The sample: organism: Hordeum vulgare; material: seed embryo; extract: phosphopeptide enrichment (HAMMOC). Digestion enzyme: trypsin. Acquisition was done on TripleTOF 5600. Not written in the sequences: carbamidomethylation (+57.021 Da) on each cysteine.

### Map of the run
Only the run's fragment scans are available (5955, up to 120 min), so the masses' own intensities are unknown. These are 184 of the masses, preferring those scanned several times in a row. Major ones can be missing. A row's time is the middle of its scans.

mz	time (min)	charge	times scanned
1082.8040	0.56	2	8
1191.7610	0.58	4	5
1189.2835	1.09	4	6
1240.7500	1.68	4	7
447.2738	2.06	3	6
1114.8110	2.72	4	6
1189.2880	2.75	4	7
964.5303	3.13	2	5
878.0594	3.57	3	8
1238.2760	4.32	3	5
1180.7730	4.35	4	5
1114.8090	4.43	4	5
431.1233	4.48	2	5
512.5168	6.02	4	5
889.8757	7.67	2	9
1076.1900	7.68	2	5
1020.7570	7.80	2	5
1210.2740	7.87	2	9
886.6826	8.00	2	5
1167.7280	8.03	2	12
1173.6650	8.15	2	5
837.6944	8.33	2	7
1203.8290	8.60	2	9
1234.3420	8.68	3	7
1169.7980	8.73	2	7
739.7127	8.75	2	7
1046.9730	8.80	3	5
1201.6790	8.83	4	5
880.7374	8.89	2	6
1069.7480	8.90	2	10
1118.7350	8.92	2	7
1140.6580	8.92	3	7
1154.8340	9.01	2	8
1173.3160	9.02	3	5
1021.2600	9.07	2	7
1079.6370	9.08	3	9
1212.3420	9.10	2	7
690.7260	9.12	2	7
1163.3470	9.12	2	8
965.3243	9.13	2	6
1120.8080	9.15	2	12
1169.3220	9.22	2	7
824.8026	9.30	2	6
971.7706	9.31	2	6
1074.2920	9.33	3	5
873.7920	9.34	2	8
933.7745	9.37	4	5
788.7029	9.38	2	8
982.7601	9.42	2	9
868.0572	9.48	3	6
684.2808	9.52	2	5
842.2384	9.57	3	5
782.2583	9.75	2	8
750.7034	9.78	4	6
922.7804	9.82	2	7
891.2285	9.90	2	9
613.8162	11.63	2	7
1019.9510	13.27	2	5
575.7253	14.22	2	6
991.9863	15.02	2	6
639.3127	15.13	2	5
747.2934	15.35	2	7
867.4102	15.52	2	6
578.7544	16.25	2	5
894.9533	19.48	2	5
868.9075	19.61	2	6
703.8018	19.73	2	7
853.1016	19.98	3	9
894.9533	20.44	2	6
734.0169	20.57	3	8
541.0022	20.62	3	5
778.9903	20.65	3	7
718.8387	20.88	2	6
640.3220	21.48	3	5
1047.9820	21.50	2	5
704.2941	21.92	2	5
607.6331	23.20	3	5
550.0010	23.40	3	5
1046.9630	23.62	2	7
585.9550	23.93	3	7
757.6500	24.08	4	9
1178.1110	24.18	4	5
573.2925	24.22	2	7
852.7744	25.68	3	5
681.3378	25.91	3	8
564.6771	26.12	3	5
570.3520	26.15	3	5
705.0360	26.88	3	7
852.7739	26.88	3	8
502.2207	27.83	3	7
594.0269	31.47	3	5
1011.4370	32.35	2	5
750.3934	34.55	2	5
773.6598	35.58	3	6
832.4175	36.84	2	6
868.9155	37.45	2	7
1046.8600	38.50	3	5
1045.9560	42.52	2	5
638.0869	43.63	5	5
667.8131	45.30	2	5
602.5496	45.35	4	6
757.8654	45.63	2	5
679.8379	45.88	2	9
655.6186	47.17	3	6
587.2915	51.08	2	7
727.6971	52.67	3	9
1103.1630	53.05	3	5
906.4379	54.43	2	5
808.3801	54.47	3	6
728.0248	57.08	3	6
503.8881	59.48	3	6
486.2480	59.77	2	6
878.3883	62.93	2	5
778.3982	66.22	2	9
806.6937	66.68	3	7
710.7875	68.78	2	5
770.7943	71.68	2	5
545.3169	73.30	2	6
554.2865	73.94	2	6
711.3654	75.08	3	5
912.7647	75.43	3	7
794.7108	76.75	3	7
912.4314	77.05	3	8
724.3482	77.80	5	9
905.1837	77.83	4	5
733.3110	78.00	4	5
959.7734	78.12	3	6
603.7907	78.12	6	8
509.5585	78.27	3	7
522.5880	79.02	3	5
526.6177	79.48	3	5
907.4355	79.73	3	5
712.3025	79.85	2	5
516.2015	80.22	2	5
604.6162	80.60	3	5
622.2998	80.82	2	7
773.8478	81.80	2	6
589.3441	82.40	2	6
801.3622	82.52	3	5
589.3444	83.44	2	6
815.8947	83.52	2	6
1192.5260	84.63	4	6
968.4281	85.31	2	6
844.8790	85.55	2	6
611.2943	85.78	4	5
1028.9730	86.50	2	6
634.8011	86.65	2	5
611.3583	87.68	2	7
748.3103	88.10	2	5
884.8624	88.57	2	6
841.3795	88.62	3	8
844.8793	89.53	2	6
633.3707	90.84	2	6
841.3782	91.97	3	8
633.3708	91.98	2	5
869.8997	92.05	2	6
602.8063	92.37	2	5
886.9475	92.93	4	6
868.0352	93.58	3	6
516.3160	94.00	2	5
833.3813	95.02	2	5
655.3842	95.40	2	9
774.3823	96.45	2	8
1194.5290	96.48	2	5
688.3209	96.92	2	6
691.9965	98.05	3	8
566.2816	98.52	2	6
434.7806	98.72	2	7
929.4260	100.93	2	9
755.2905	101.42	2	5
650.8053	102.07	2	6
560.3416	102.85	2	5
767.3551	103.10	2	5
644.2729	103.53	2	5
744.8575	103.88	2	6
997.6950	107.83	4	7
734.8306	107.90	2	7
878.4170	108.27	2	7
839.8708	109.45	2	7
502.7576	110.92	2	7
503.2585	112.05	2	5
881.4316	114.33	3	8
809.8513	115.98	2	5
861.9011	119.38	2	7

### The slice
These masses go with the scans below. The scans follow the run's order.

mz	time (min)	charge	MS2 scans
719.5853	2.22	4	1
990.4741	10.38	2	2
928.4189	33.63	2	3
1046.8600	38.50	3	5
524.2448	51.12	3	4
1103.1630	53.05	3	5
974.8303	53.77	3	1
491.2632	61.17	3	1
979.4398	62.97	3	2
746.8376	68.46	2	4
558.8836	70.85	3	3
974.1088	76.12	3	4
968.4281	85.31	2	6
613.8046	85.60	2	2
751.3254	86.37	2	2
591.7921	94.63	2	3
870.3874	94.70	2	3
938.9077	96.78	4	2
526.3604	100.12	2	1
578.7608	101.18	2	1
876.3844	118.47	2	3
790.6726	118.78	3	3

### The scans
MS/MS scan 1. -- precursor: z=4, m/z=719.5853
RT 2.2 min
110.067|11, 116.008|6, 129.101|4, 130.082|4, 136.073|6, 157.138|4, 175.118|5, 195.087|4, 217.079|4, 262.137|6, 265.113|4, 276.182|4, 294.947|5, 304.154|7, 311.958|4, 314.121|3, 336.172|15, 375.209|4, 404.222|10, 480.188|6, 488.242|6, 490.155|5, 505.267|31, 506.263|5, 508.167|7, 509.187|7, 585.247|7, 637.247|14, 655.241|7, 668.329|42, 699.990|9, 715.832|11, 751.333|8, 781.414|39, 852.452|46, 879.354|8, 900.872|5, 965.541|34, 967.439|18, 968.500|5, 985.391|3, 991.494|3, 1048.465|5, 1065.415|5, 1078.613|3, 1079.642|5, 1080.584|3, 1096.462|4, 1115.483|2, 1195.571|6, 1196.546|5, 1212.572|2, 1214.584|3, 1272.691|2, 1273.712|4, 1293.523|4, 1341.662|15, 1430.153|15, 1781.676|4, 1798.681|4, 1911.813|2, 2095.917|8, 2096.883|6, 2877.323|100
Peptide call: EDGSHELQSECGHHGHILALYTQTR (90%)
Annotated peaks: 852.452 -> y7, 668.329 -> y5, 781.414 -> y6, 965.541 -> y8, 505.267 -> y4, 404.222 -> y3, 879.354 -> b8-NH3, 655.241 -> b6, 508.167 -> b5-H2O, 136.073 -> Imm-Y, 488.242 -> y4-NH3, 175.118 -> y1, 217.079 -> a2, 1078.613 -> y9, 1272.691 -> y11

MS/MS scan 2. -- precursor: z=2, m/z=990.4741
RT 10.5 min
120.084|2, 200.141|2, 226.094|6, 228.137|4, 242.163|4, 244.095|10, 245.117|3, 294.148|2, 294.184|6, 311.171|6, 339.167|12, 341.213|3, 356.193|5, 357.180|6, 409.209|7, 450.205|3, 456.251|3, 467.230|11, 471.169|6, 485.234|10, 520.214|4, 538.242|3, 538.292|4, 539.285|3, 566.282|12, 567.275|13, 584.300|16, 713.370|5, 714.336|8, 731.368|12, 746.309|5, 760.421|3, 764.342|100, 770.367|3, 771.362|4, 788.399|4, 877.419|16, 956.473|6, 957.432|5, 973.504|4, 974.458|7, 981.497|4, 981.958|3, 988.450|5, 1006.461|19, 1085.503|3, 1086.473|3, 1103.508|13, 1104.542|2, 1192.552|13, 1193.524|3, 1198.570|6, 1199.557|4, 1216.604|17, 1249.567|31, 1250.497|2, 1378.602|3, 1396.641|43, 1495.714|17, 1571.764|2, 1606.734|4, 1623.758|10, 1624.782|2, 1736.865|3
Peptide call: ENIQVFGWEIPEEDFK (99%)
Annotated peaks: 764.342 -> y6, 1396.641 -> y11, 1249.567 -> y10, 1006.461 -> y8, 1495.714 -> y12, 1216.604 -> b10, 877.419 -> y7, 584.300 -> b5, 1192.552 -> y9, 567.275 -> b5-NH3, 1103.508 -> b9, 339.167 -> b3-H2O, 731.368 -> b6, 566.282 -> b5-H2O, 467.230 -> b4-H2O, 1623.758 -> y13, 244.095 -> b2, 485.234 -> b4, 714.336 -> b6-NH3, 974.458 -> b8, 409.209 -> y3, 294.184 -> y2, 357.180 -> b3, 471.169 -> internal PEED, 956.473 -> b8-H2O, 1198.570 -> b10-H2O, 356.193 -> internal NIQ, 713.370 -> b6-H2O, 988.450 -> y8-H2O, 957.432 -> b8-NH3, 1606.734 -> y13-NH3, 788.399 -> b7, 771.362 -> b7-NH3, 1199.557 -> b10-NH3, 538.242 -> y4, 981.958 -> p-NH3++, 1736.865 -> y14, 1085.503 -> b9-H2O, 1086.473 -> b9-NH3, 120.084 -> Imm-F, 1571.764 -> b13

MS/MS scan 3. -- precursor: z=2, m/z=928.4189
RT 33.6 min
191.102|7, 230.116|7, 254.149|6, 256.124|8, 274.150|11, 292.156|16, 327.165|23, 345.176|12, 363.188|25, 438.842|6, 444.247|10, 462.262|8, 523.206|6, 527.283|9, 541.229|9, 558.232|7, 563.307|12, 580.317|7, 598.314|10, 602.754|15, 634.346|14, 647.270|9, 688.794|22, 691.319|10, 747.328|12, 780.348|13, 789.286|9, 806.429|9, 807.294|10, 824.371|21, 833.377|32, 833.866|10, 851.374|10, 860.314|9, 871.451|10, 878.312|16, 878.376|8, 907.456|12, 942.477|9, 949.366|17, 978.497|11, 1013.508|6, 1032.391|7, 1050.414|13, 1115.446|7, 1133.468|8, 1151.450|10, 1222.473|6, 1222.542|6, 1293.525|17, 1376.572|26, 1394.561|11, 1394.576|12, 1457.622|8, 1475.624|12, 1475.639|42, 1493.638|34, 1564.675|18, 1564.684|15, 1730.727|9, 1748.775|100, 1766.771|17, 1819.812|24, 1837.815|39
Peptide call: EIGGDS[Phospho]PAAATTAATVATTA (99%)
Annotated peaks: 1748.775 -> b19-H2O, 1475.639 -> b16-H2O, 1493.638 -> b16, 1376.572 -> b15-H2O, 363.188 -> y4, 1766.771 -> b19, 949.366 -> b10, 1293.525 -> b14, 292.156 -> y3, 878.312 -> b9, 1564.684 -> b17, 634.346 -> y7, 780.348 -> b9-H3PO4, 1050.414 -> b11, 563.307 -> y6, 1394.576 -> b15, 907.456 -> y10, 345.176 -> y4-H2O, 978.497 -> y11, 1151.450 -> b12, 444.247 -> y5-H2O, 807.294 -> b8, 851.374 -> b10-H3PO4, 806.429 -> y9, 789.286 -> b8-H2O, 860.314 -> b9-H2O, 541.229 -> b6-H3PO4, 462.262 -> y5, 1133.468 -> b12-H2O, 191.102 -> y2, 1032.391 -> b11-H2O

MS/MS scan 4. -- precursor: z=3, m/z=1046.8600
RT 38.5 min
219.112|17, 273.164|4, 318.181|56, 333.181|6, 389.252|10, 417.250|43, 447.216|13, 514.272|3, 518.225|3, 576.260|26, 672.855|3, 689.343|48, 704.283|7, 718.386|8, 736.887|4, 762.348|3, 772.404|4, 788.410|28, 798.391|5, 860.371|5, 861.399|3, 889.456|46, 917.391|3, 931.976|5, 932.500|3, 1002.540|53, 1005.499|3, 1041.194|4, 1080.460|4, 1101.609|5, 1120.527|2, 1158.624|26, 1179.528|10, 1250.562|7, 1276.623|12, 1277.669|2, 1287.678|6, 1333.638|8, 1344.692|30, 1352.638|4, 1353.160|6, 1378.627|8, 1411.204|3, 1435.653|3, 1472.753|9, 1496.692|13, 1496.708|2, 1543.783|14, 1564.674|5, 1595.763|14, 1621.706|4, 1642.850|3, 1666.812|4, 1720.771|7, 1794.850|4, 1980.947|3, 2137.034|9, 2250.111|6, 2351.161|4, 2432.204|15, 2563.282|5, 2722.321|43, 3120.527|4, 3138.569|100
Peptide call: AFVVPGFTDADGVGYVAQGEGVLTVIENGEK (99%)
Annotated peaks: 3138.569 -> p, 318.181 -> b3, 1002.540 -> y9, 689.343 -> y6, 889.456 -> y8, 417.250 -> b4, 2722.321 -> y27, 1344.692 -> y13, 788.410 -> y7, 576.260 -> y5, 1158.624 -> y11, 219.112 -> b2, 2432.204 -> b25-H2O, 1543.783 -> y15, 1595.763 -> b16, 447.216 -> y4, 1276.623 -> b13, 389.252 -> a4, 1472.753 -> y14, 2137.034 -> b22, 718.386 -> b7, 1333.638 -> b14, 1287.678 -> y12, 333.181 -> y3, 2250.111 -> b23, 1353.160 -> y27-NH3++, 931.976 -> y18++, 1101.609 -> y10, 2563.282 -> b26, 2351.161 -> b24, 1794.850 -> b18, 1666.812 -> b17, 1041.194 -> p-NH3+++, 772.404 -> y15++, 736.887 -> y14++, 1352.638 -> y27-H2O++, 1980.947 -> b20, 672.855 -> y13++, 1642.850 -> y16, 1411.204 -> y28++, 1005.499 -> b10, 518.225 -> internal PGFTD, 1120.527 -> b11, 1496.708 -> b15

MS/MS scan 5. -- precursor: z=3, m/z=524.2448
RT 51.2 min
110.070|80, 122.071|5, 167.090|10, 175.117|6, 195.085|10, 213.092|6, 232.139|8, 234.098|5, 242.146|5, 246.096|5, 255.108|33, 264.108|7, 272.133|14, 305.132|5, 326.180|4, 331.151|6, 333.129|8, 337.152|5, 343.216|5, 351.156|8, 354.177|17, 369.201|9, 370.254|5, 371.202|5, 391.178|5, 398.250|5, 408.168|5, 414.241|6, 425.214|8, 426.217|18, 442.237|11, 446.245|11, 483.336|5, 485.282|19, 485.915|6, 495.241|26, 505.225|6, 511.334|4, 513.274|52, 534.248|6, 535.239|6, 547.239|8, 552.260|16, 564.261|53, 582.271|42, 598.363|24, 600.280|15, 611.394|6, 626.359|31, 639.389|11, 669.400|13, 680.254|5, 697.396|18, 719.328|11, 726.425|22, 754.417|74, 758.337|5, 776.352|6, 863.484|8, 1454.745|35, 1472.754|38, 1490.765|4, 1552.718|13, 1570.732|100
Peptide call: DRVAALAGHSS[Phospho]GHGR (95%)
Annotated peaks: 110.070 -> Imm-H, 754.417 -> b8, 513.274 -> b5, 582.271 -> y6-H3PO4, 255.108 -> b2-NH3, 626.359 -> b6, 495.241 -> y5-H3PO4, 598.363 -> a6, 726.425 -> a8, 485.282 -> a5, 426.217 -> y4, 697.396 -> b7, 354.177 -> b3-NH3, 272.133 -> b2, 669.400 -> a7, 446.245 -> b9++, 442.237 -> b4, 719.328 -> y7-H3PO4, 195.085 -> internal GH, 167.090 -> internal GH-CO, 369.201 -> y3, 425.214 -> b4-NH3, 232.139 -> y2, 175.117 -> y1, 776.352 -> y8-H3PO4, 414.241 -> a4, 398.250 -> internal RVAA, 371.202 -> b3, 680.254 -> y6

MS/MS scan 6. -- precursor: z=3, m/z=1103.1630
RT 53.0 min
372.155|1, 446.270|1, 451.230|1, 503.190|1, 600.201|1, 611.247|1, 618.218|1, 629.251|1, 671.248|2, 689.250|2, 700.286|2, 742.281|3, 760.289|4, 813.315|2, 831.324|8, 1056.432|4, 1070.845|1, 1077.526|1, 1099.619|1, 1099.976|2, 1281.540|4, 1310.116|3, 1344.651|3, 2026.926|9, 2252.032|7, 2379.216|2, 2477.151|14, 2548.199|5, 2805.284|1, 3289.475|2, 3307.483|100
Peptide call: AMDGQDAAAPQPGAPPHPSS[Phospho]PLTQQAMELEGK (40%); alternatively AMDGQDAAAPQPGAPPHPSSPLT[Phospho]QQAMELEGK (10%); alternatively AMDGQDAAAPQPGAPPHPS[Phospho]SPLTQQAMELEGK (10%); alternatively another sequence or form (40%)
Annotated peaks for the leading candidate: 3307.483 -> p, 2477.151 -> y23, 2026.926 -> y18, 831.324 -> b9, 2252.032 -> y21, 2548.199 -> y24, 1281.540 -> b14, 1056.432 -> b11, 760.289 -> b8, 742.281 -> b8-H2O, 1310.116 -> y25++, 671.248 -> b7-H2O, 813.315 -> b9-H2O, 689.250 -> b7, 2805.284 -> y27, 1077.526 -> y21-H3PO4++, 618.218 -> b6, 503.190 -> b5, 600.201 -> b6-H2O, 451.230 -> internal PQPGA

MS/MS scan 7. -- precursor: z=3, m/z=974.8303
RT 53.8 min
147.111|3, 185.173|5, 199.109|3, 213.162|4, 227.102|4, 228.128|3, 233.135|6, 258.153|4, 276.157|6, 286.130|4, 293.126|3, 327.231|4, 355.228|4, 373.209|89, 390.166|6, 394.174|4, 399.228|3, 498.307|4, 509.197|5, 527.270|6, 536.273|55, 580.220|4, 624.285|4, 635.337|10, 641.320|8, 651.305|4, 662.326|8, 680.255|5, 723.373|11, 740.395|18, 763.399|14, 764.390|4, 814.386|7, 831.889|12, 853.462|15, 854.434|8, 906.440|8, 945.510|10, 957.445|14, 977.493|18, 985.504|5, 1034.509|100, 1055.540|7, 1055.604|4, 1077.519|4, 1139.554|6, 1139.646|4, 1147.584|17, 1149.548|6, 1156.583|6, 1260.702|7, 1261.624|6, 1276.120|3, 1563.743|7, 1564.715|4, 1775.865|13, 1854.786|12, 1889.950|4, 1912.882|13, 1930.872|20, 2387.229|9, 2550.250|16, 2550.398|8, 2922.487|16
Peptide call: VIENANVIMATYEDVLLGDVQVYPEK (99%)
Annotated peaks: 1034.509 -> y9, 373.209 -> y3, 536.273 -> y4, 977.493 -> y8, 740.395 -> b7, 1147.584 -> y10, 2550.250 -> b23, 2922.487 -> p, 853.462 -> b8, 763.399 -> y6, 1775.865 -> b16, 723.373 -> b7-NH3, 635.337 -> y5, 2387.229 -> b22, 641.320 -> b6, 1563.743 -> b14, 1055.540 -> b10, 1260.702 -> y11, 276.157 -> y2, 1156.583 -> b11, 390.166 -> internal YPE, 1139.554 -> b11-NH3, 213.162 -> b2, 227.102 -> internal PE, 147.111 -> y1, 199.109 -> internal PE-CO

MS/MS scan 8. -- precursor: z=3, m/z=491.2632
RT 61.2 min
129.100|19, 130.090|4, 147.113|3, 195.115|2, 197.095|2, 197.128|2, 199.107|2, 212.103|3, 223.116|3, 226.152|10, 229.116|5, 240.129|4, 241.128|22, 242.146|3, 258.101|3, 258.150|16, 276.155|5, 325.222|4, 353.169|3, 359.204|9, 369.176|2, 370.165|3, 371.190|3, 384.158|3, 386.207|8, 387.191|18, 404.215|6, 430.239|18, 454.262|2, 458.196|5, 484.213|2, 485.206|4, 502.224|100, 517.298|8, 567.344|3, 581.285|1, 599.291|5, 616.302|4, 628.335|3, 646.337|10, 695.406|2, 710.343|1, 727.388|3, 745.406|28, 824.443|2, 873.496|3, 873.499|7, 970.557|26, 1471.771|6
Peptide call: TREDPKVEIQEK (99%)
Annotated peaks: 502.224 -> b4, 745.406 -> y6, 970.557 -> y8, 241.128 -> b2-NH3, 387.191 -> y3-NH3, 258.150 -> y2-H2O, 646.337 -> y5, 359.204 -> a3, 517.298 -> y4, 386.207 -> y3-H2O, 873.499 -> y7, 1471.771 -> p, 404.215 -> y3, 276.155 -> y2, 229.116 -> internal VE, 325.222 -> internal PKV, 485.206 -> b4-NH3, 370.165 -> b3-NH3, 147.113 -> y1, 727.388 -> y6-H2O, 371.190 -> internal EIQ, 628.335 -> y5-H2O, 454.262 -> internal PKVE, 484.213 -> b4-H2O, 695.406 -> internal PKVEIQ, 710.343 -> b6-NH3

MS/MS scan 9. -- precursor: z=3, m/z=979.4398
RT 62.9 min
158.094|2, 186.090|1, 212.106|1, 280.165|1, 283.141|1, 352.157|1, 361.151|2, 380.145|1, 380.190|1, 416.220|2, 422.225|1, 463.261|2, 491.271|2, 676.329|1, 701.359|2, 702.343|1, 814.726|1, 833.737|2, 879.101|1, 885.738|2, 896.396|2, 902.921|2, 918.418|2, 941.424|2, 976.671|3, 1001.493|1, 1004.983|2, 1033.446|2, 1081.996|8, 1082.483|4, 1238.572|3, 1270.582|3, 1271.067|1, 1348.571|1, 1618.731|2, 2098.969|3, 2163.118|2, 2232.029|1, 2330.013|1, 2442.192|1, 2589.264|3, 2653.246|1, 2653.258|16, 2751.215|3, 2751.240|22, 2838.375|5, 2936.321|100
Peptide call: NAPGGPLS[Phospho]PGGFSVNRPGTGGM[Oxidation]M[Oxidation]PGMPGAR (30%); alternatively NAPGGPLS[Phospho]PGGFSVNRPGTGGMM[Oxidation]PGM[Oxidation]PGAR (25%); alternatively NAPGGPLS[Phospho]PGGFSVNRPGTGGM[Oxidation]MPGM[Oxidation]PGAR (25%); alternatively another sequence or form (20%)
Annotated peaks for the leading candidate: 2936.321 -> p, 1081.996 -> y22++, 2751.215 -> y28, 1238.572 -> y25-CH4SO++, 1270.582 -> y25++, 902.921 -> y18++, 941.424 -> y29+++, 158.094 -> a2, 1618.731 -> y16, 1348.571 -> y14, 2232.029 -> y23-H3PO4, 283.141 -> b3, 676.329 -> b8-H3PO4, 2442.192 -> y25-H3PO4, 2653.246 -> y28-H3PO4, 186.090 -> b2, 2330.013 -> y23

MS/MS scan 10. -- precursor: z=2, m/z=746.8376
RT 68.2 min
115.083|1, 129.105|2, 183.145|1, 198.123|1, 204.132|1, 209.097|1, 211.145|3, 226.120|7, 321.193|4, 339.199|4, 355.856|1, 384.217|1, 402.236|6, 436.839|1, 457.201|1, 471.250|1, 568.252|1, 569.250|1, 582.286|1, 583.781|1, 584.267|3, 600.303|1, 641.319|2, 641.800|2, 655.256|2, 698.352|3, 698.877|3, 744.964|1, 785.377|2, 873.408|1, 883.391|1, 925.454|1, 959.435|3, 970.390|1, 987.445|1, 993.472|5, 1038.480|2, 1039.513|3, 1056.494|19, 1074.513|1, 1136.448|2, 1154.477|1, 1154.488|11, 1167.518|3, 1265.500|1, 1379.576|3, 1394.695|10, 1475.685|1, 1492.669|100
Peptide call: IPQPSSGQES[Phospho]PTGK (98%)
Annotated peaks: 1492.669 -> p, 1056.494 -> y11-H3PO4, 402.236 -> y4, 993.472 -> b10-H3PO4, 321.193 -> b3-H2O, 339.199 -> b3, 1379.576 -> y13, 959.435 -> y10-H3PO4, 211.145 -> b2, 1136.448 -> y11-H2O, 785.377 -> y8-H3PO4, 641.319 -> y13-H3PO4++, 600.303 -> y6-H3PO4, 1154.477 -> y11, 204.132 -> y2, 384.217 -> y4-H2O, 970.390 -> y9, 1265.500 -> y12-NH3, 471.250 -> y5-H3PO4

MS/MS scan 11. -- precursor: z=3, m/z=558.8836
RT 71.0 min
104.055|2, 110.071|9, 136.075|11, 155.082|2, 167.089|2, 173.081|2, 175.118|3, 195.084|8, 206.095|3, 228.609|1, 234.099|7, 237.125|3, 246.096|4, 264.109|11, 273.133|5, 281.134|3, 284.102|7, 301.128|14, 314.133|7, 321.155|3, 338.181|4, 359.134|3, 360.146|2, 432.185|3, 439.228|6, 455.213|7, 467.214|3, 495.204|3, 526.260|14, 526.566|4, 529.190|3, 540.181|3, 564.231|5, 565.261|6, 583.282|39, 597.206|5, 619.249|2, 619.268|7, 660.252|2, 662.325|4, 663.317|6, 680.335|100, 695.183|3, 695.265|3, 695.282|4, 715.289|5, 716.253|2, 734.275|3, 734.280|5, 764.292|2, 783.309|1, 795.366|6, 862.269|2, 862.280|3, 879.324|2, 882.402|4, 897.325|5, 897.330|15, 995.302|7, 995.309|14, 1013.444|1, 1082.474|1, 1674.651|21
Peptide call: YHGHS[Phospho]MSDPGSTYR (99%)
Annotated peaks: 680.335 -> y6, 583.282 -> y5, 897.330 -> b8-H3PO4, 526.260 -> y4, 301.128 -> b2, 995.309 -> b8, 136.075 -> Imm-Y, 110.071 -> Imm-H, 795.366 -> y7, 663.317 -> y6-NH3, 439.228 -> y3, 564.231 -> b5-H3PO4, 273.133 -> a2, 662.325 -> y6-H2O, 882.402 -> y8, 338.181 -> y2, 321.155 -> y2-NH3, 495.204 -> b4, 467.214 -> a4, 175.118 -> y1, 695.265 -> b6-H3PO4, 155.082 -> internal PG, 862.269 -> b7-H2O, 104.055 -> Imm-M, 1013.444 -> y9

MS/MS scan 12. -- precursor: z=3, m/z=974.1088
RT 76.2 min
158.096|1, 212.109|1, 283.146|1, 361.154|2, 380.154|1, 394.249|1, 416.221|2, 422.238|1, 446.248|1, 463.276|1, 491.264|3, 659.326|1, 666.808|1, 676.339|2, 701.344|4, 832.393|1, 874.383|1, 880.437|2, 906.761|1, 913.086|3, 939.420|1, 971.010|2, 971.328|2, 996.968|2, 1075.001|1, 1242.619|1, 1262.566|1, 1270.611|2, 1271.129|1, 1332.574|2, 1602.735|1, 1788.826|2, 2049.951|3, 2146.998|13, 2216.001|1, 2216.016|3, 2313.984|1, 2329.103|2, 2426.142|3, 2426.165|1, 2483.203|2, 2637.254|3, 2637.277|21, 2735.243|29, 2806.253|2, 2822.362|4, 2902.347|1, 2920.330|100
Peptide call: NAPGGPLS[Phospho]PGGFSVNRPGTGGMMPGM[Oxidation]PGAR (90%); alternatively NAPGGPLS[Phospho]PGGFSVNRPGTGGMMPGMP[Oxidation]GAR (5%)
Annotated peaks for the leading candidate: 2920.330 -> p, 2735.243 -> y28, 2146.998 -> y22, 701.344 -> y7, 2049.951 -> y21, 2216.016 -> y23-H3PO4, 2637.254 -> y28-H3PO4, 2426.142 -> y25-H3PO4, 996.968 -> y20++, 1332.574 -> y14, 1788.826 -> y18, 1270.611 -> y27-H3PO4++, 2483.203 -> y26-H3PO4, 676.339 -> b8-H3PO4, 2329.103 -> y24-H3PO4, 2806.253 -> y29, 1262.566 -> y25++, 666.808 -> y14++, 1602.735 -> y16, 832.393 -> y8, 2313.984 -> y23, 380.154 -> b5-NH3, 283.146 -> b3

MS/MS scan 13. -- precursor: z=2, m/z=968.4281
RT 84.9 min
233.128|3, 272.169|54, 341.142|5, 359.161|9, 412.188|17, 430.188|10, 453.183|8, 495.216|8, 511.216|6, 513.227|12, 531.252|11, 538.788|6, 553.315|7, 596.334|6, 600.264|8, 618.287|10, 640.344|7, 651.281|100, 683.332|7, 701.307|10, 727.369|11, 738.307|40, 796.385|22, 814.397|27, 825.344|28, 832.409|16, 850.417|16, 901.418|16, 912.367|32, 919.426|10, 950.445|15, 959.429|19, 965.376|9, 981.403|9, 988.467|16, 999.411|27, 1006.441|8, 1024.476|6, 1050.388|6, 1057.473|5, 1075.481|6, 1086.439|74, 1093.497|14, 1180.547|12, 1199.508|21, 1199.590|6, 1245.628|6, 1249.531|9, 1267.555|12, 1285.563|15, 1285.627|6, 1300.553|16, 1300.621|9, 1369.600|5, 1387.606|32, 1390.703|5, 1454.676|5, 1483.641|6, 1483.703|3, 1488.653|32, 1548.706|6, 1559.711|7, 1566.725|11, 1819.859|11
Peptide call: SSTTATSTLSSSSSPTT[Phospho]PR (98%)
Annotated peaks: 651.281 -> y5, 1086.439 -> y10, 272.169 -> y2, 738.307 -> y6, 1387.606 -> y13, 912.367 -> y8, 1488.653 -> y14, 825.344 -> y7, 814.397 -> y8-H3PO4, 999.411 -> y9, 1199.508 -> y11, 959.429 -> p-H2O++, 901.418 -> y9-H3PO4, 832.409 -> b9-H2O, 988.467 -> y10-H3PO4, 850.417 -> b9, 1300.553 -> y12, 1285.563 -> b14, 1093.497 -> b12-H2O, 1180.547 -> b13-H2O, 1267.555 -> b14-H2O, 727.369 -> y7-H3PO4, 1566.725 -> b17-H3PO4, 919.426 -> p-H3PO4++, 430.188 -> b5-H2O, 359.161 -> b4-H2O, 981.403 -> y9-H2O, 600.264 -> y11++, 453.183 -> y3, 553.315 -> y5-H3PO4, 640.344 -> y6-H3PO4, 1559.711 -> y15, 1483.641 -> b16, 1024.476 -> b11, 1369.600 -> y13-H2O, 1390.703 -> y14-H3PO4

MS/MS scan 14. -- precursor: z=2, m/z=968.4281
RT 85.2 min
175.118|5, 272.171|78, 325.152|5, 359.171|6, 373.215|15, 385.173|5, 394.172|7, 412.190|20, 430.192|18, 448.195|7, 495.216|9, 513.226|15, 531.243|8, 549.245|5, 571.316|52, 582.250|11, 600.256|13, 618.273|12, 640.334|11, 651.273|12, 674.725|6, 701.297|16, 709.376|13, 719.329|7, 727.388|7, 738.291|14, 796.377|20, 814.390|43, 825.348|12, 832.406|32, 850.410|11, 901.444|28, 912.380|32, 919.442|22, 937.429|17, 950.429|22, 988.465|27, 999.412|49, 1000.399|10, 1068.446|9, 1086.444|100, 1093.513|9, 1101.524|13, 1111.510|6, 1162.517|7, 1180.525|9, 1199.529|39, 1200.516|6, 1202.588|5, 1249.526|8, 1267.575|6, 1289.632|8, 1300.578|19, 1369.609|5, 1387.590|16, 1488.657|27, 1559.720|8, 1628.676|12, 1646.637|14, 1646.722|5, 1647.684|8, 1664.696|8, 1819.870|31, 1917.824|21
The same precursor as scan 13 and at about the same time. A modification may sit on another residue here, which would move the fragments between the two sites. Shared peaks include scan 13's y7, y8, y9, y10, y11, y12, y13 and y14.
Peptide call: SSTTATSTLSSSSS[Phospho]PTTPR (95%)
Annotated peaks: 1086.444 -> y10, 272.171 -> y2, 571.316 -> y5, 999.412 -> y9, 814.390 -> y8-H3PO4, 1199.529 -> y11, 912.380 -> y8, 832.406 -> b9-H2O, 901.444 -> y9-H3PO4, 1488.657 -> y14, 988.465 -> y10-H3PO4, 919.442 -> p-H3PO4++, 1300.578 -> y12, 430.192 -> b5-H2O, 937.429 -> b10, 1387.590 -> y13, 373.215 -> y3, 825.348 -> y7, 618.273 -> b7-H2O, 850.410 -> b9, 640.334 -> y6-H3PO4, 1180.525 -> b13-H2O, 1068.446 -> y10-H2O, 1093.513 -> b12-H2O, 1664.696 -> b17, 1289.632 -> y13-H3PO4, 531.243 -> b6-H2O, 448.195 -> b5, 719.329 -> b8-H2O, 1267.575 -> b14-H3PO4, 1111.510 -> b12, 549.245 -> b6, 175.118 -> y1, 1202.588 -> y12-H3PO4, 1369.609 -> y13-H2O

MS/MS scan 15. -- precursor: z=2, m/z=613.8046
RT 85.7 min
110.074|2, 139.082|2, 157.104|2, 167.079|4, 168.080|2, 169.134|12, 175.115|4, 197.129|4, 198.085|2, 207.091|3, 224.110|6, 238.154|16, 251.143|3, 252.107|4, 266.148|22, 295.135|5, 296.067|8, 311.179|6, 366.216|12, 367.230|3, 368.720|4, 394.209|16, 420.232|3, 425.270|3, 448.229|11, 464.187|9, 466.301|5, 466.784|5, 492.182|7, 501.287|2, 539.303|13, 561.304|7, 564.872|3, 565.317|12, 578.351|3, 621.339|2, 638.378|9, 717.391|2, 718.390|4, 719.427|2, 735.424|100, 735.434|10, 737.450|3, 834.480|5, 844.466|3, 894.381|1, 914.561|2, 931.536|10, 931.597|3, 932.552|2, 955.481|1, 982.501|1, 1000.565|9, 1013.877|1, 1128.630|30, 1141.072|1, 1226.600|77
Peptide call: AGS[Phospho]PVPVNHLR (99%)
Annotated peaks: 735.424 -> y6, 1226.600 -> p, 394.209 -> b5-H3PO4, 539.303 -> y4, 169.134 -> internal PV-CO, 448.229 -> internal PVNH, 931.536 -> y8, 638.378 -> y5, 1000.565 -> y9-H3PO4, 464.187 -> a5, 296.067 -> b3, 492.182 -> b5, 311.179 -> y5-NH3++, 834.480 -> y7, 295.135 -> b4-H3PO4, 718.390 -> y6-NH3, 175.115 -> y1, 252.107 -> internal NH, 197.129 -> internal PV, 425.270 -> y3, 110.074 -> Imm-H, 198.085 -> b3-H3PO4, 621.339 -> y5-NH3

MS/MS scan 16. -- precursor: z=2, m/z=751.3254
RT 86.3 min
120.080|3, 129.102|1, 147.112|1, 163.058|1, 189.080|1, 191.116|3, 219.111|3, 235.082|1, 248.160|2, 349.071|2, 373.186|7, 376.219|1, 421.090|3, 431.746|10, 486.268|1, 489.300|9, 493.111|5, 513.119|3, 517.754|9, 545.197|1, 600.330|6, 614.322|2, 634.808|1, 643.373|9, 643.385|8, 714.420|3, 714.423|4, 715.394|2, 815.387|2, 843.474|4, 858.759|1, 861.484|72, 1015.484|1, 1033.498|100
Peptide call: AQNS[Phospho]CFAKSSPPK (85%); alternatively another sequence or form (15%)
Annotated peaks: 861.484 -> y8, 643.373 -> y6, 843.474 -> y8-H2O, 120.080 -> Imm-F, 714.420 -> y7, 147.112 -> y1, 129.102 -> y1-H2O

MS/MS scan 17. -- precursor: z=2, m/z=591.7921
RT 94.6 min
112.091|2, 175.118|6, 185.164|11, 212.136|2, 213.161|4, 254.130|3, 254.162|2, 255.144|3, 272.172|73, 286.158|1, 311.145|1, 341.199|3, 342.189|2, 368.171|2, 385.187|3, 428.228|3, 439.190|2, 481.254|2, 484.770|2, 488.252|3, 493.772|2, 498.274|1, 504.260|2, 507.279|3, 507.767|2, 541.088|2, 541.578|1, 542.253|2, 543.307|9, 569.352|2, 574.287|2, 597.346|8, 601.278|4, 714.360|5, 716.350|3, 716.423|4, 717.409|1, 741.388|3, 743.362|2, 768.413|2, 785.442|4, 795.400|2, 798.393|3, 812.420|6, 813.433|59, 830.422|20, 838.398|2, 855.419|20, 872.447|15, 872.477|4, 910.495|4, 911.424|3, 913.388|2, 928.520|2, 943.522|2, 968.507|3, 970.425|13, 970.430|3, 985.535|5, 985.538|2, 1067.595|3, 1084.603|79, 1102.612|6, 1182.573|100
Peptide call: VLGGGGRFS[Phospho]PR (99%)
Annotated peaks: 1182.573 -> p, 272.172 -> y2, 813.433 -> b9-H3PO4, 872.447 -> y9-H3PO4, 970.425 -> y9, 185.164 -> a2, 597.346 -> b7, 175.118 -> y1, 985.535 -> y10-H3PO4, 213.161 -> b2, 910.495 -> b10-H3PO4, 488.252 -> y4-H3PO4, 341.199 -> y3-H3PO4, 911.424 -> b9, 255.144 -> y2-NH3, 254.162 -> y2-H2O, 569.352 -> a7, 542.253 -> y10++, 913.388 -> y8

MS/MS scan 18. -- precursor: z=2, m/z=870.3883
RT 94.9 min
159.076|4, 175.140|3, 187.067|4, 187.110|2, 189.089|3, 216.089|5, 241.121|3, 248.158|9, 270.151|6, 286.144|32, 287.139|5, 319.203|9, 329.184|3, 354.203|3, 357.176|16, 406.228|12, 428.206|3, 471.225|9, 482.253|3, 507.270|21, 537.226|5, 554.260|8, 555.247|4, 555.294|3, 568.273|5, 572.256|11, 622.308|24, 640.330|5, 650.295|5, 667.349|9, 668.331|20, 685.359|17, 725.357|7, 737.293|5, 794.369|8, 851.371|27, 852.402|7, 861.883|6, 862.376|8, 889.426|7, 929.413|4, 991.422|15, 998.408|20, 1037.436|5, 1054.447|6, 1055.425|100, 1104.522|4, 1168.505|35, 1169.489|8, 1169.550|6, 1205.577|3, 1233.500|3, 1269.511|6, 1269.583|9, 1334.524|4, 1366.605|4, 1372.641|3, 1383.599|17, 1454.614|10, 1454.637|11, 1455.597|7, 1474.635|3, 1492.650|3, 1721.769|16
Peptide call: GLDAGSADY[Phospho]RVKLS[Phospho]K (85%); alternatively another sequence or form (15%)
Annotated peaks: 1168.505 -> y8, 286.144 -> b3, 1383.599 -> y11, 357.176 -> b4, 572.256 -> b7, 1454.637 -> y12, 554.260 -> b7-H2O, 861.883 -> p-NH3++, 1366.605 -> y11-NH3, 555.294 -> y4

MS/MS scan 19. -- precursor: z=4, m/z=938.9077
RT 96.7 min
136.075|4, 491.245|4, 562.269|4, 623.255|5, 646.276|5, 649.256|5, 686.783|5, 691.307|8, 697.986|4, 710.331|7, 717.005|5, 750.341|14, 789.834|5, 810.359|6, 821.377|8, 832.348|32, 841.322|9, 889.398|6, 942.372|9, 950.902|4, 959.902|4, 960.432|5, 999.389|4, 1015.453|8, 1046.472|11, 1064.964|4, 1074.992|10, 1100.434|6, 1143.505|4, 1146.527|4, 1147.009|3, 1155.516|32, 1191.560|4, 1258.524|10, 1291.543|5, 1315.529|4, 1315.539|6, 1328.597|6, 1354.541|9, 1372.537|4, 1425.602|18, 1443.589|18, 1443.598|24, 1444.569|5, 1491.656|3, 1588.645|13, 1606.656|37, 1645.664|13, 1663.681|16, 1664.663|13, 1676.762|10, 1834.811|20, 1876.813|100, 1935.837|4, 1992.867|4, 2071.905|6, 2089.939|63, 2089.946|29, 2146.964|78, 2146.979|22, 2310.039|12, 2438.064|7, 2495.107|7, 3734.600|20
Peptide call: DNQQHM[Oxidation]ATGTGTGGAYGPGTGTGGAYGQQGHAGMAGTGEK (99%)
Annotated peaks: 1876.813 -> p++, 2146.964 -> y24, 2089.939 -> y23, 1606.656 -> b16, 832.348 -> b17++, 1155.516 -> y25++, 1834.811 -> y20, 1425.602 -> b15-H2O, 1443.589 -> b15, 1663.681 -> b17, 750.341 -> y8, 1645.664 -> b17-H2O, 1588.645 -> b16-H2O, 2310.039 -> y25, 1258.524 -> b12, 1676.762 -> y18, 841.322 -> b7, 942.372 -> b8, 1354.541 -> b14-H2O, 821.377 -> y9, 1015.453 -> y11, 2438.064 -> y27, 2495.107 -> y28, 1328.597 -> y14, 2071.905 -> y23-H2O, 810.359 -> y17++, 1100.434 -> b10, 889.398 -> y19++, 686.783 -> b14++, 623.255 -> b5, 649.256 -> b13-H2O++, 1143.505 -> y12, 491.245 -> y5, 950.902 -> b20-H2O++, 959.902 -> b20++, 1372.537 -> b14, 1935.837 -> y21, 1064.964 -> y24-H2O++, 1315.529 -> b13, 1992.867 -> y22, 136.075 -> Imm-Y, 1146.527 -> y25-H2O++, 999.389 -> b9, 1491.656 -> y15, 1147.009 -> y25-NH3++

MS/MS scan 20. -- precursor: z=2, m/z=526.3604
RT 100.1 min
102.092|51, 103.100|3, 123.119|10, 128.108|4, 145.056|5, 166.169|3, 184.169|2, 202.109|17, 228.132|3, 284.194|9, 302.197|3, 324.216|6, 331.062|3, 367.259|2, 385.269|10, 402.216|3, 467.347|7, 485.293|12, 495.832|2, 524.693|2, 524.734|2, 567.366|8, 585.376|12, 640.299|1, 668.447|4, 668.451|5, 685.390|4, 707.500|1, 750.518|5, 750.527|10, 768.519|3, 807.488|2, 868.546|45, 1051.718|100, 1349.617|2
Peptide call: unidentified

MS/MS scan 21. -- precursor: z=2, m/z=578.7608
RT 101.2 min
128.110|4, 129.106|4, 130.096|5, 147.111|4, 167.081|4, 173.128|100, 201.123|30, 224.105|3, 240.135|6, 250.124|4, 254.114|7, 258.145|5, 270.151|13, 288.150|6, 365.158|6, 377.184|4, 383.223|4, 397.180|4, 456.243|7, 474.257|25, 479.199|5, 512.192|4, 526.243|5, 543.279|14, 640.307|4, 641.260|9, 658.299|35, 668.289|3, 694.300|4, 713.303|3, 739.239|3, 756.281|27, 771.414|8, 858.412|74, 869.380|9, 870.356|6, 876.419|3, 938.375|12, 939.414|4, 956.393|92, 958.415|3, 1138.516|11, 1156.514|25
Peptide call: SLSLDS[Phospho]PTEK (98%)
Annotated peaks: 173.128 -> a2, 956.393 -> y8, 858.412 -> y8-H3PO4, 658.299 -> y6-H3PO4, 201.123 -> b2, 756.281 -> y6, 474.257 -> y4, 1156.514 -> p, 543.279 -> y5-H3PO4, 938.375 -> y8-H2O, 641.260 -> y5, 869.380 -> y7, 456.243 -> y4-H2O, 258.145 -> y2-H2O, 526.243 -> y9-H2O++, 383.223 -> b4-H2O, 147.111 -> y1

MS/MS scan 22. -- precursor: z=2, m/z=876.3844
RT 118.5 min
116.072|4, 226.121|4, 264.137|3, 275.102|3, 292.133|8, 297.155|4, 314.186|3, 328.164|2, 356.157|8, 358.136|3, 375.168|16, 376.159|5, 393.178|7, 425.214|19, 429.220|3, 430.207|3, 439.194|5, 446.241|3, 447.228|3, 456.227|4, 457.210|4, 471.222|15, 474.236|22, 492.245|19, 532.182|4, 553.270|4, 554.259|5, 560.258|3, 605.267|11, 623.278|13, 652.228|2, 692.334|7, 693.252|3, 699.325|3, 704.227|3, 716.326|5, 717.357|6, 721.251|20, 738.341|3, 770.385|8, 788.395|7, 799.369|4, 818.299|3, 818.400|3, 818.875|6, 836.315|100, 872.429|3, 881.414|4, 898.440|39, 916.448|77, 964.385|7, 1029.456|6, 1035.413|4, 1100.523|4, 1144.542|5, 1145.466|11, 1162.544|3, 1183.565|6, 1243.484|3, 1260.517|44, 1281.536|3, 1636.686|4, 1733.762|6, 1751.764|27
Peptide call: QYTVPQAQPST[Phospho]PSGNP (95%)
Annotated peaks: 836.315 -> y8, 916.448 -> b8, 1260.517 -> y12, 898.440 -> b8-H2O, 1751.764 -> p, 474.236 -> b4-H2O, 721.251 -> y7-H2O, 492.245 -> b4, 425.214 -> internal PQAQ, 375.168 -> b3-H2O, 471.222 -> y5, 1145.466 -> y11-H2O, 292.133 -> b2, 356.157 -> y4-H2O, 770.385 -> b7-H2O, 393.178 -> b3, 788.395 -> b7, 964.385 -> y9, 717.357 -> b6, 1183.565 -> b11-H3PO4, 554.259 -> y6-H3PO4, 297.155 -> internal PQA, 116.072 -> y1, 1636.686 -> b15, 1100.523 -> b10, 1035.413 -> y10, 226.121 -> internal PQ, 818.299 -> y8-H2O, 264.137 -> a2, 1243.484 -> y12-NH3, 738.341 -> y8-H3PO4, 275.102 -> b2-NH3, 1162.544 -> y12-H3PO4, 1281.536 -> b11, 328.164 -> internal QAQ, 652.228 -> y6

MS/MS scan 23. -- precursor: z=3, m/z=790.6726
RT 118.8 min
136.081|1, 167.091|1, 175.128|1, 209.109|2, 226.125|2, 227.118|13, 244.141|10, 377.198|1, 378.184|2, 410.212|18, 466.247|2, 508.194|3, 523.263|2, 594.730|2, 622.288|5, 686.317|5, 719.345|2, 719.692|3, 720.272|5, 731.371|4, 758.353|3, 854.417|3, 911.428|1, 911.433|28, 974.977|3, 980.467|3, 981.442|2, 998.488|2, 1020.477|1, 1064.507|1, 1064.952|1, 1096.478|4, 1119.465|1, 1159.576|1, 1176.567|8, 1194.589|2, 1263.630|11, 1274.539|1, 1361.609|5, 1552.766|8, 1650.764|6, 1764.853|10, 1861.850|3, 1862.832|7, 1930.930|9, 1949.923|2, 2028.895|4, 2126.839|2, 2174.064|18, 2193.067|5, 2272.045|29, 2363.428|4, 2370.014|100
Peptide call: SRPS[Phospho]PDYGRPVS[Phospho]PQYGAYGR (85%); alternatively another sequence or form (15%)
Annotated peaks: 2370.014 -> p, 911.433 -> y8, 410.212 -> b4-H3PO4, 227.118 -> b2-NH3, 244.141 -> b2, 1764.853 -> y16-H3PO4, 1552.766 -> y14-H3PO4, 1176.567 -> y11-H3PO4, 1862.832 -> y16, 1650.764 -> y14, 1361.609 -> b12-H3PO4, 622.288 -> b6-H3PO4, 686.317 -> y6, 720.272 -> b6, 1096.478 -> b9, 2028.895 -> y18-H3PO4, 980.467 -> y9-H3PO4, 508.194 -> b4, 523.263 -> y5, 378.184 -> y3-NH3, 2126.839 -> y18, 1194.589 -> b11-H3PO4, 998.488 -> b9-H3PO4, 466.247 -> y4, 1274.539 -> y11

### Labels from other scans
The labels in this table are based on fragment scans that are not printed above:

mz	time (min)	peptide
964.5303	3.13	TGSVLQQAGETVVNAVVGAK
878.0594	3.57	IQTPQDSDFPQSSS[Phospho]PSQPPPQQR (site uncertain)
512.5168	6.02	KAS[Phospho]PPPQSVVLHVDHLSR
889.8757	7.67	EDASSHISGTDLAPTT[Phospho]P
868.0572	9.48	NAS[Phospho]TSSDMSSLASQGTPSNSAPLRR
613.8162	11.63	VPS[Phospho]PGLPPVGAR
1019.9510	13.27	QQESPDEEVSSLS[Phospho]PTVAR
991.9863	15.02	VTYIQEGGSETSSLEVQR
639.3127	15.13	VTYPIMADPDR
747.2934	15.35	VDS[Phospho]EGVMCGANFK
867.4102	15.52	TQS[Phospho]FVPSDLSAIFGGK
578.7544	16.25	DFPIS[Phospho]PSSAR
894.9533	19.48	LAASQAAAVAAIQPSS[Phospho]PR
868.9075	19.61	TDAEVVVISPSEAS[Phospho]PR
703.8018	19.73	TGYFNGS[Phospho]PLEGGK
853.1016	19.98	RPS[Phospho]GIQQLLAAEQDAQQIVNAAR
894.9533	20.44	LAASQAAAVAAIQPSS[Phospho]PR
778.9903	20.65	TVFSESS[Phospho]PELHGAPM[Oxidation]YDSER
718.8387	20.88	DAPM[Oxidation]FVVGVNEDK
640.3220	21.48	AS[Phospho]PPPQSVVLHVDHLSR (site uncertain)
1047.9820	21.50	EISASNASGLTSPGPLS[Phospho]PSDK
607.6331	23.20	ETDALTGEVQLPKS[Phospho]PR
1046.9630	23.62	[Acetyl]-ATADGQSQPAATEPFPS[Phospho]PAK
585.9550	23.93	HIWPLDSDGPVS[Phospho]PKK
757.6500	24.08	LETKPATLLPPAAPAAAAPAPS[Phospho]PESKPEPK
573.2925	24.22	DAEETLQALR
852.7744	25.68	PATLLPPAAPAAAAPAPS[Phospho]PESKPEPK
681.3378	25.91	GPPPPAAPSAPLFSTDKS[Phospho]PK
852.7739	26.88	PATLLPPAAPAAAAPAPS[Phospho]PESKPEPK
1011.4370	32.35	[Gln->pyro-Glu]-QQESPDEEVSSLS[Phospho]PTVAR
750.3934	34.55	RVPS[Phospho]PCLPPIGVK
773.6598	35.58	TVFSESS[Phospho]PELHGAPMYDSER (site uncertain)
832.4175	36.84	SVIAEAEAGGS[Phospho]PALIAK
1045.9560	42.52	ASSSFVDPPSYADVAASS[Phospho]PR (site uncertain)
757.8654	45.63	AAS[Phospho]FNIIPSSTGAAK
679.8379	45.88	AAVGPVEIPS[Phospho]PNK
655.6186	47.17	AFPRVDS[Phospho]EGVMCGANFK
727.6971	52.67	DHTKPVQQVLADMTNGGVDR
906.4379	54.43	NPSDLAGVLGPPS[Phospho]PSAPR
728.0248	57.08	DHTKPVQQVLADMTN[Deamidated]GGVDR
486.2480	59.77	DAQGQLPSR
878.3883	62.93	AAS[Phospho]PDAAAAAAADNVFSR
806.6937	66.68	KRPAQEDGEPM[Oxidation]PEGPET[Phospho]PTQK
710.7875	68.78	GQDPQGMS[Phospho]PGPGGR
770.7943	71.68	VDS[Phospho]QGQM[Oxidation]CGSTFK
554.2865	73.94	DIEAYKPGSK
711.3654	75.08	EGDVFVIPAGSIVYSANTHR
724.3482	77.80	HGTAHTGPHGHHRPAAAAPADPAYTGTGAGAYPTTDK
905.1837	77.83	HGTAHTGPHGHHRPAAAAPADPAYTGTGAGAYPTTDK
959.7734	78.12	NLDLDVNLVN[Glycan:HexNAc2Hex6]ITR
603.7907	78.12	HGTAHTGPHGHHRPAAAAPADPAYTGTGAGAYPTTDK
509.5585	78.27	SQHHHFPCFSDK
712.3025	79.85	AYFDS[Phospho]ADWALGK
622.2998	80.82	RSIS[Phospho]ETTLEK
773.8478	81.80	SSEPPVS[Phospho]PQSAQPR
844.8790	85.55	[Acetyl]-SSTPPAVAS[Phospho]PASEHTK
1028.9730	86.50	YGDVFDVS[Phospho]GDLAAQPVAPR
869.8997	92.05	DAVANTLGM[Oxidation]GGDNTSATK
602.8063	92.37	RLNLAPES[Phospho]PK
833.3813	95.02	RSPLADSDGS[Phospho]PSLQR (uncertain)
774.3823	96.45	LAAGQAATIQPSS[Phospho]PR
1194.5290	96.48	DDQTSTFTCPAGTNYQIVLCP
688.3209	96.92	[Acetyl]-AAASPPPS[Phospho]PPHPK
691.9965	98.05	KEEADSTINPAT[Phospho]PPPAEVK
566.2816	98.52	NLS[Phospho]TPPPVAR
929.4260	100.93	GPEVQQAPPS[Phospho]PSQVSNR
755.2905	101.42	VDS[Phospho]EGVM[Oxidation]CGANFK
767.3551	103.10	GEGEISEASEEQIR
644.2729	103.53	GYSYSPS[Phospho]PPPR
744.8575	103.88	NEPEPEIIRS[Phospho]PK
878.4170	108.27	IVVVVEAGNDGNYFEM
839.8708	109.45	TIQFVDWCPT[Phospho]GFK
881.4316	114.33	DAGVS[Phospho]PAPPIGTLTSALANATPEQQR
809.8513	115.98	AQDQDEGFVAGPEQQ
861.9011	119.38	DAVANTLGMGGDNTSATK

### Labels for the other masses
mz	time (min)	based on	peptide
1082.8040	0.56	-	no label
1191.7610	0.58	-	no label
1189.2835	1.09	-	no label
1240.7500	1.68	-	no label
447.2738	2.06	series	likely an ethoxylated polymer, one of a series with steps of C2H4O
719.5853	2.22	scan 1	EDGSHELQSECGHHGHILALYTQTR
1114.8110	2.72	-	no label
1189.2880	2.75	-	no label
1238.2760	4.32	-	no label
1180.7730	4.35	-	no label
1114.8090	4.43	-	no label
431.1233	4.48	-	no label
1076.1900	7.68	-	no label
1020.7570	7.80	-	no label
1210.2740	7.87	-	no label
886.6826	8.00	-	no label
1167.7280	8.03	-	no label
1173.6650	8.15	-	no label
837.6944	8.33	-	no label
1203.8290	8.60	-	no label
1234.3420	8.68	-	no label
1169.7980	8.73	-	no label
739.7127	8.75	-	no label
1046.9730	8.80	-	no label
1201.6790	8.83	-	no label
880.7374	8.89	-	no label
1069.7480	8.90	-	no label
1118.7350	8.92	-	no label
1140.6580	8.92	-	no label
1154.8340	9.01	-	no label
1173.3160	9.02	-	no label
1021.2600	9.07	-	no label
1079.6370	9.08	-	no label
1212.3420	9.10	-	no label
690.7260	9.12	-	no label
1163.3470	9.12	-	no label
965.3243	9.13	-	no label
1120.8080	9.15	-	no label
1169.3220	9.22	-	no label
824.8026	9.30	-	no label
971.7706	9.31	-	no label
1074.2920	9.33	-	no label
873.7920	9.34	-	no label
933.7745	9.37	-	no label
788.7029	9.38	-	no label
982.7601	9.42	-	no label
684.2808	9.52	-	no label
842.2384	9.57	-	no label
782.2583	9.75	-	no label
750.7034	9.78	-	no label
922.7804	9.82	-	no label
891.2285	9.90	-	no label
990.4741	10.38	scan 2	ENIQVFGWEIPEEDFK
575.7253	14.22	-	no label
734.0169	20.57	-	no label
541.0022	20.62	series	likely an ethoxylated polymer, one of a series with steps of C2H4O
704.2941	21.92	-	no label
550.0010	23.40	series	likely an ethoxylated polymer, one of a series with steps of C2H4O
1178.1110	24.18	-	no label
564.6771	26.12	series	likely an ethoxylated polymer, one of a series with steps of C2H4O
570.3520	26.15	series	likely an ethoxylated polymer, one of a series with steps of C2H4O
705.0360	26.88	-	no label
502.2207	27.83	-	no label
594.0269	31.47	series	likely an ethoxylated polymer, one of a series with steps of C2H4O
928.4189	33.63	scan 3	EIGGDS[Phospho]PAAATTAATVATTA
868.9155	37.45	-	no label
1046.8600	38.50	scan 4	AFVVPGFTDADGVGYVAQGEGVLTVIENGEK
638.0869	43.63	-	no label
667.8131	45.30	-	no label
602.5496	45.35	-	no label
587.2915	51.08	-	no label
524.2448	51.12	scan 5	DRVAALAGHSS[Phospho]GHGR
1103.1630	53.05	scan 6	AMDGQDAAAPQPGAPPHPSS[Phospho]PLTQQAMELEGK (only a guess)
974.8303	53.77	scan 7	VIENANVIMATYEDVLLGDVQVYPEK
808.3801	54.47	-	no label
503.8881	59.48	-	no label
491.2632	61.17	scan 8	TREDPKVEIQEK
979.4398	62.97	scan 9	NAPGGPLS[Phospho]PGGFSVNRPGTGGM[Oxidation]M[Oxidation]PGMPGAR (site uncertain)
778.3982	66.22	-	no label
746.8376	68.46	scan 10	IPQPSSGQES[Phospho]PTGK
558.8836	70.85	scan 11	YHGHS[Phospho]MSDPGSTYR
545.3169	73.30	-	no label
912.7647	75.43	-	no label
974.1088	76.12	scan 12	NAPGGPLS[Phospho]PGGFSVNRPGTGGMMPGM[Oxidation]PGAR (site uncertain)
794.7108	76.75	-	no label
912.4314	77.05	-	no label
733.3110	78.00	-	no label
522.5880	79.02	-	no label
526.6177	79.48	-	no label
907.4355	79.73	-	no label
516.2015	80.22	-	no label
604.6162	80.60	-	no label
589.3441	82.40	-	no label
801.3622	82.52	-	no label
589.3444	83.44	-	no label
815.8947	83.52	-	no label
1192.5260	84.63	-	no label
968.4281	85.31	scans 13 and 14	SSTTATSTLSSSSSPTT[Phospho]PR
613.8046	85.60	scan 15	AGS[Phospho]PVPVNHLR
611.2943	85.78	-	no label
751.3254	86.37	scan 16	AQNS[Phospho]CFAKSSPPK
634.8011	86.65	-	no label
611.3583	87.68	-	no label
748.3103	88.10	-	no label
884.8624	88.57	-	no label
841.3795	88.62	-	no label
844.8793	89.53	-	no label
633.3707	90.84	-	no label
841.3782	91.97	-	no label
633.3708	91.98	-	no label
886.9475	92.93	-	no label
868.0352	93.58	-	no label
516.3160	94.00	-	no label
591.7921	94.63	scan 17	VLGGGGRFS[Phospho]PR
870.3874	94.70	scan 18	GLDAGSADY[Phospho]RVKLS[Phospho]K
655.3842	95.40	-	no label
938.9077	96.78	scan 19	DNQQHM[Oxidation]ATGTGTGGAYGPGTGTGGAYGQQGHAGMAGTGEK
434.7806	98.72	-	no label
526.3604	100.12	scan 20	no label
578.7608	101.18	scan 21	SLSLDS[Phospho]PTEK
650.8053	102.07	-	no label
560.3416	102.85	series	likely an ethoxylated polymer, one of a series with steps of C2H4O
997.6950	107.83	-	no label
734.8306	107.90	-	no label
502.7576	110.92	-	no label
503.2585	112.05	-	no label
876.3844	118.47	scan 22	QYTVPQAQPST[Phospho]PSGNP
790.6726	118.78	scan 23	SRPS[Phospho]PDYGRPVS[Phospho]PQYGAYGR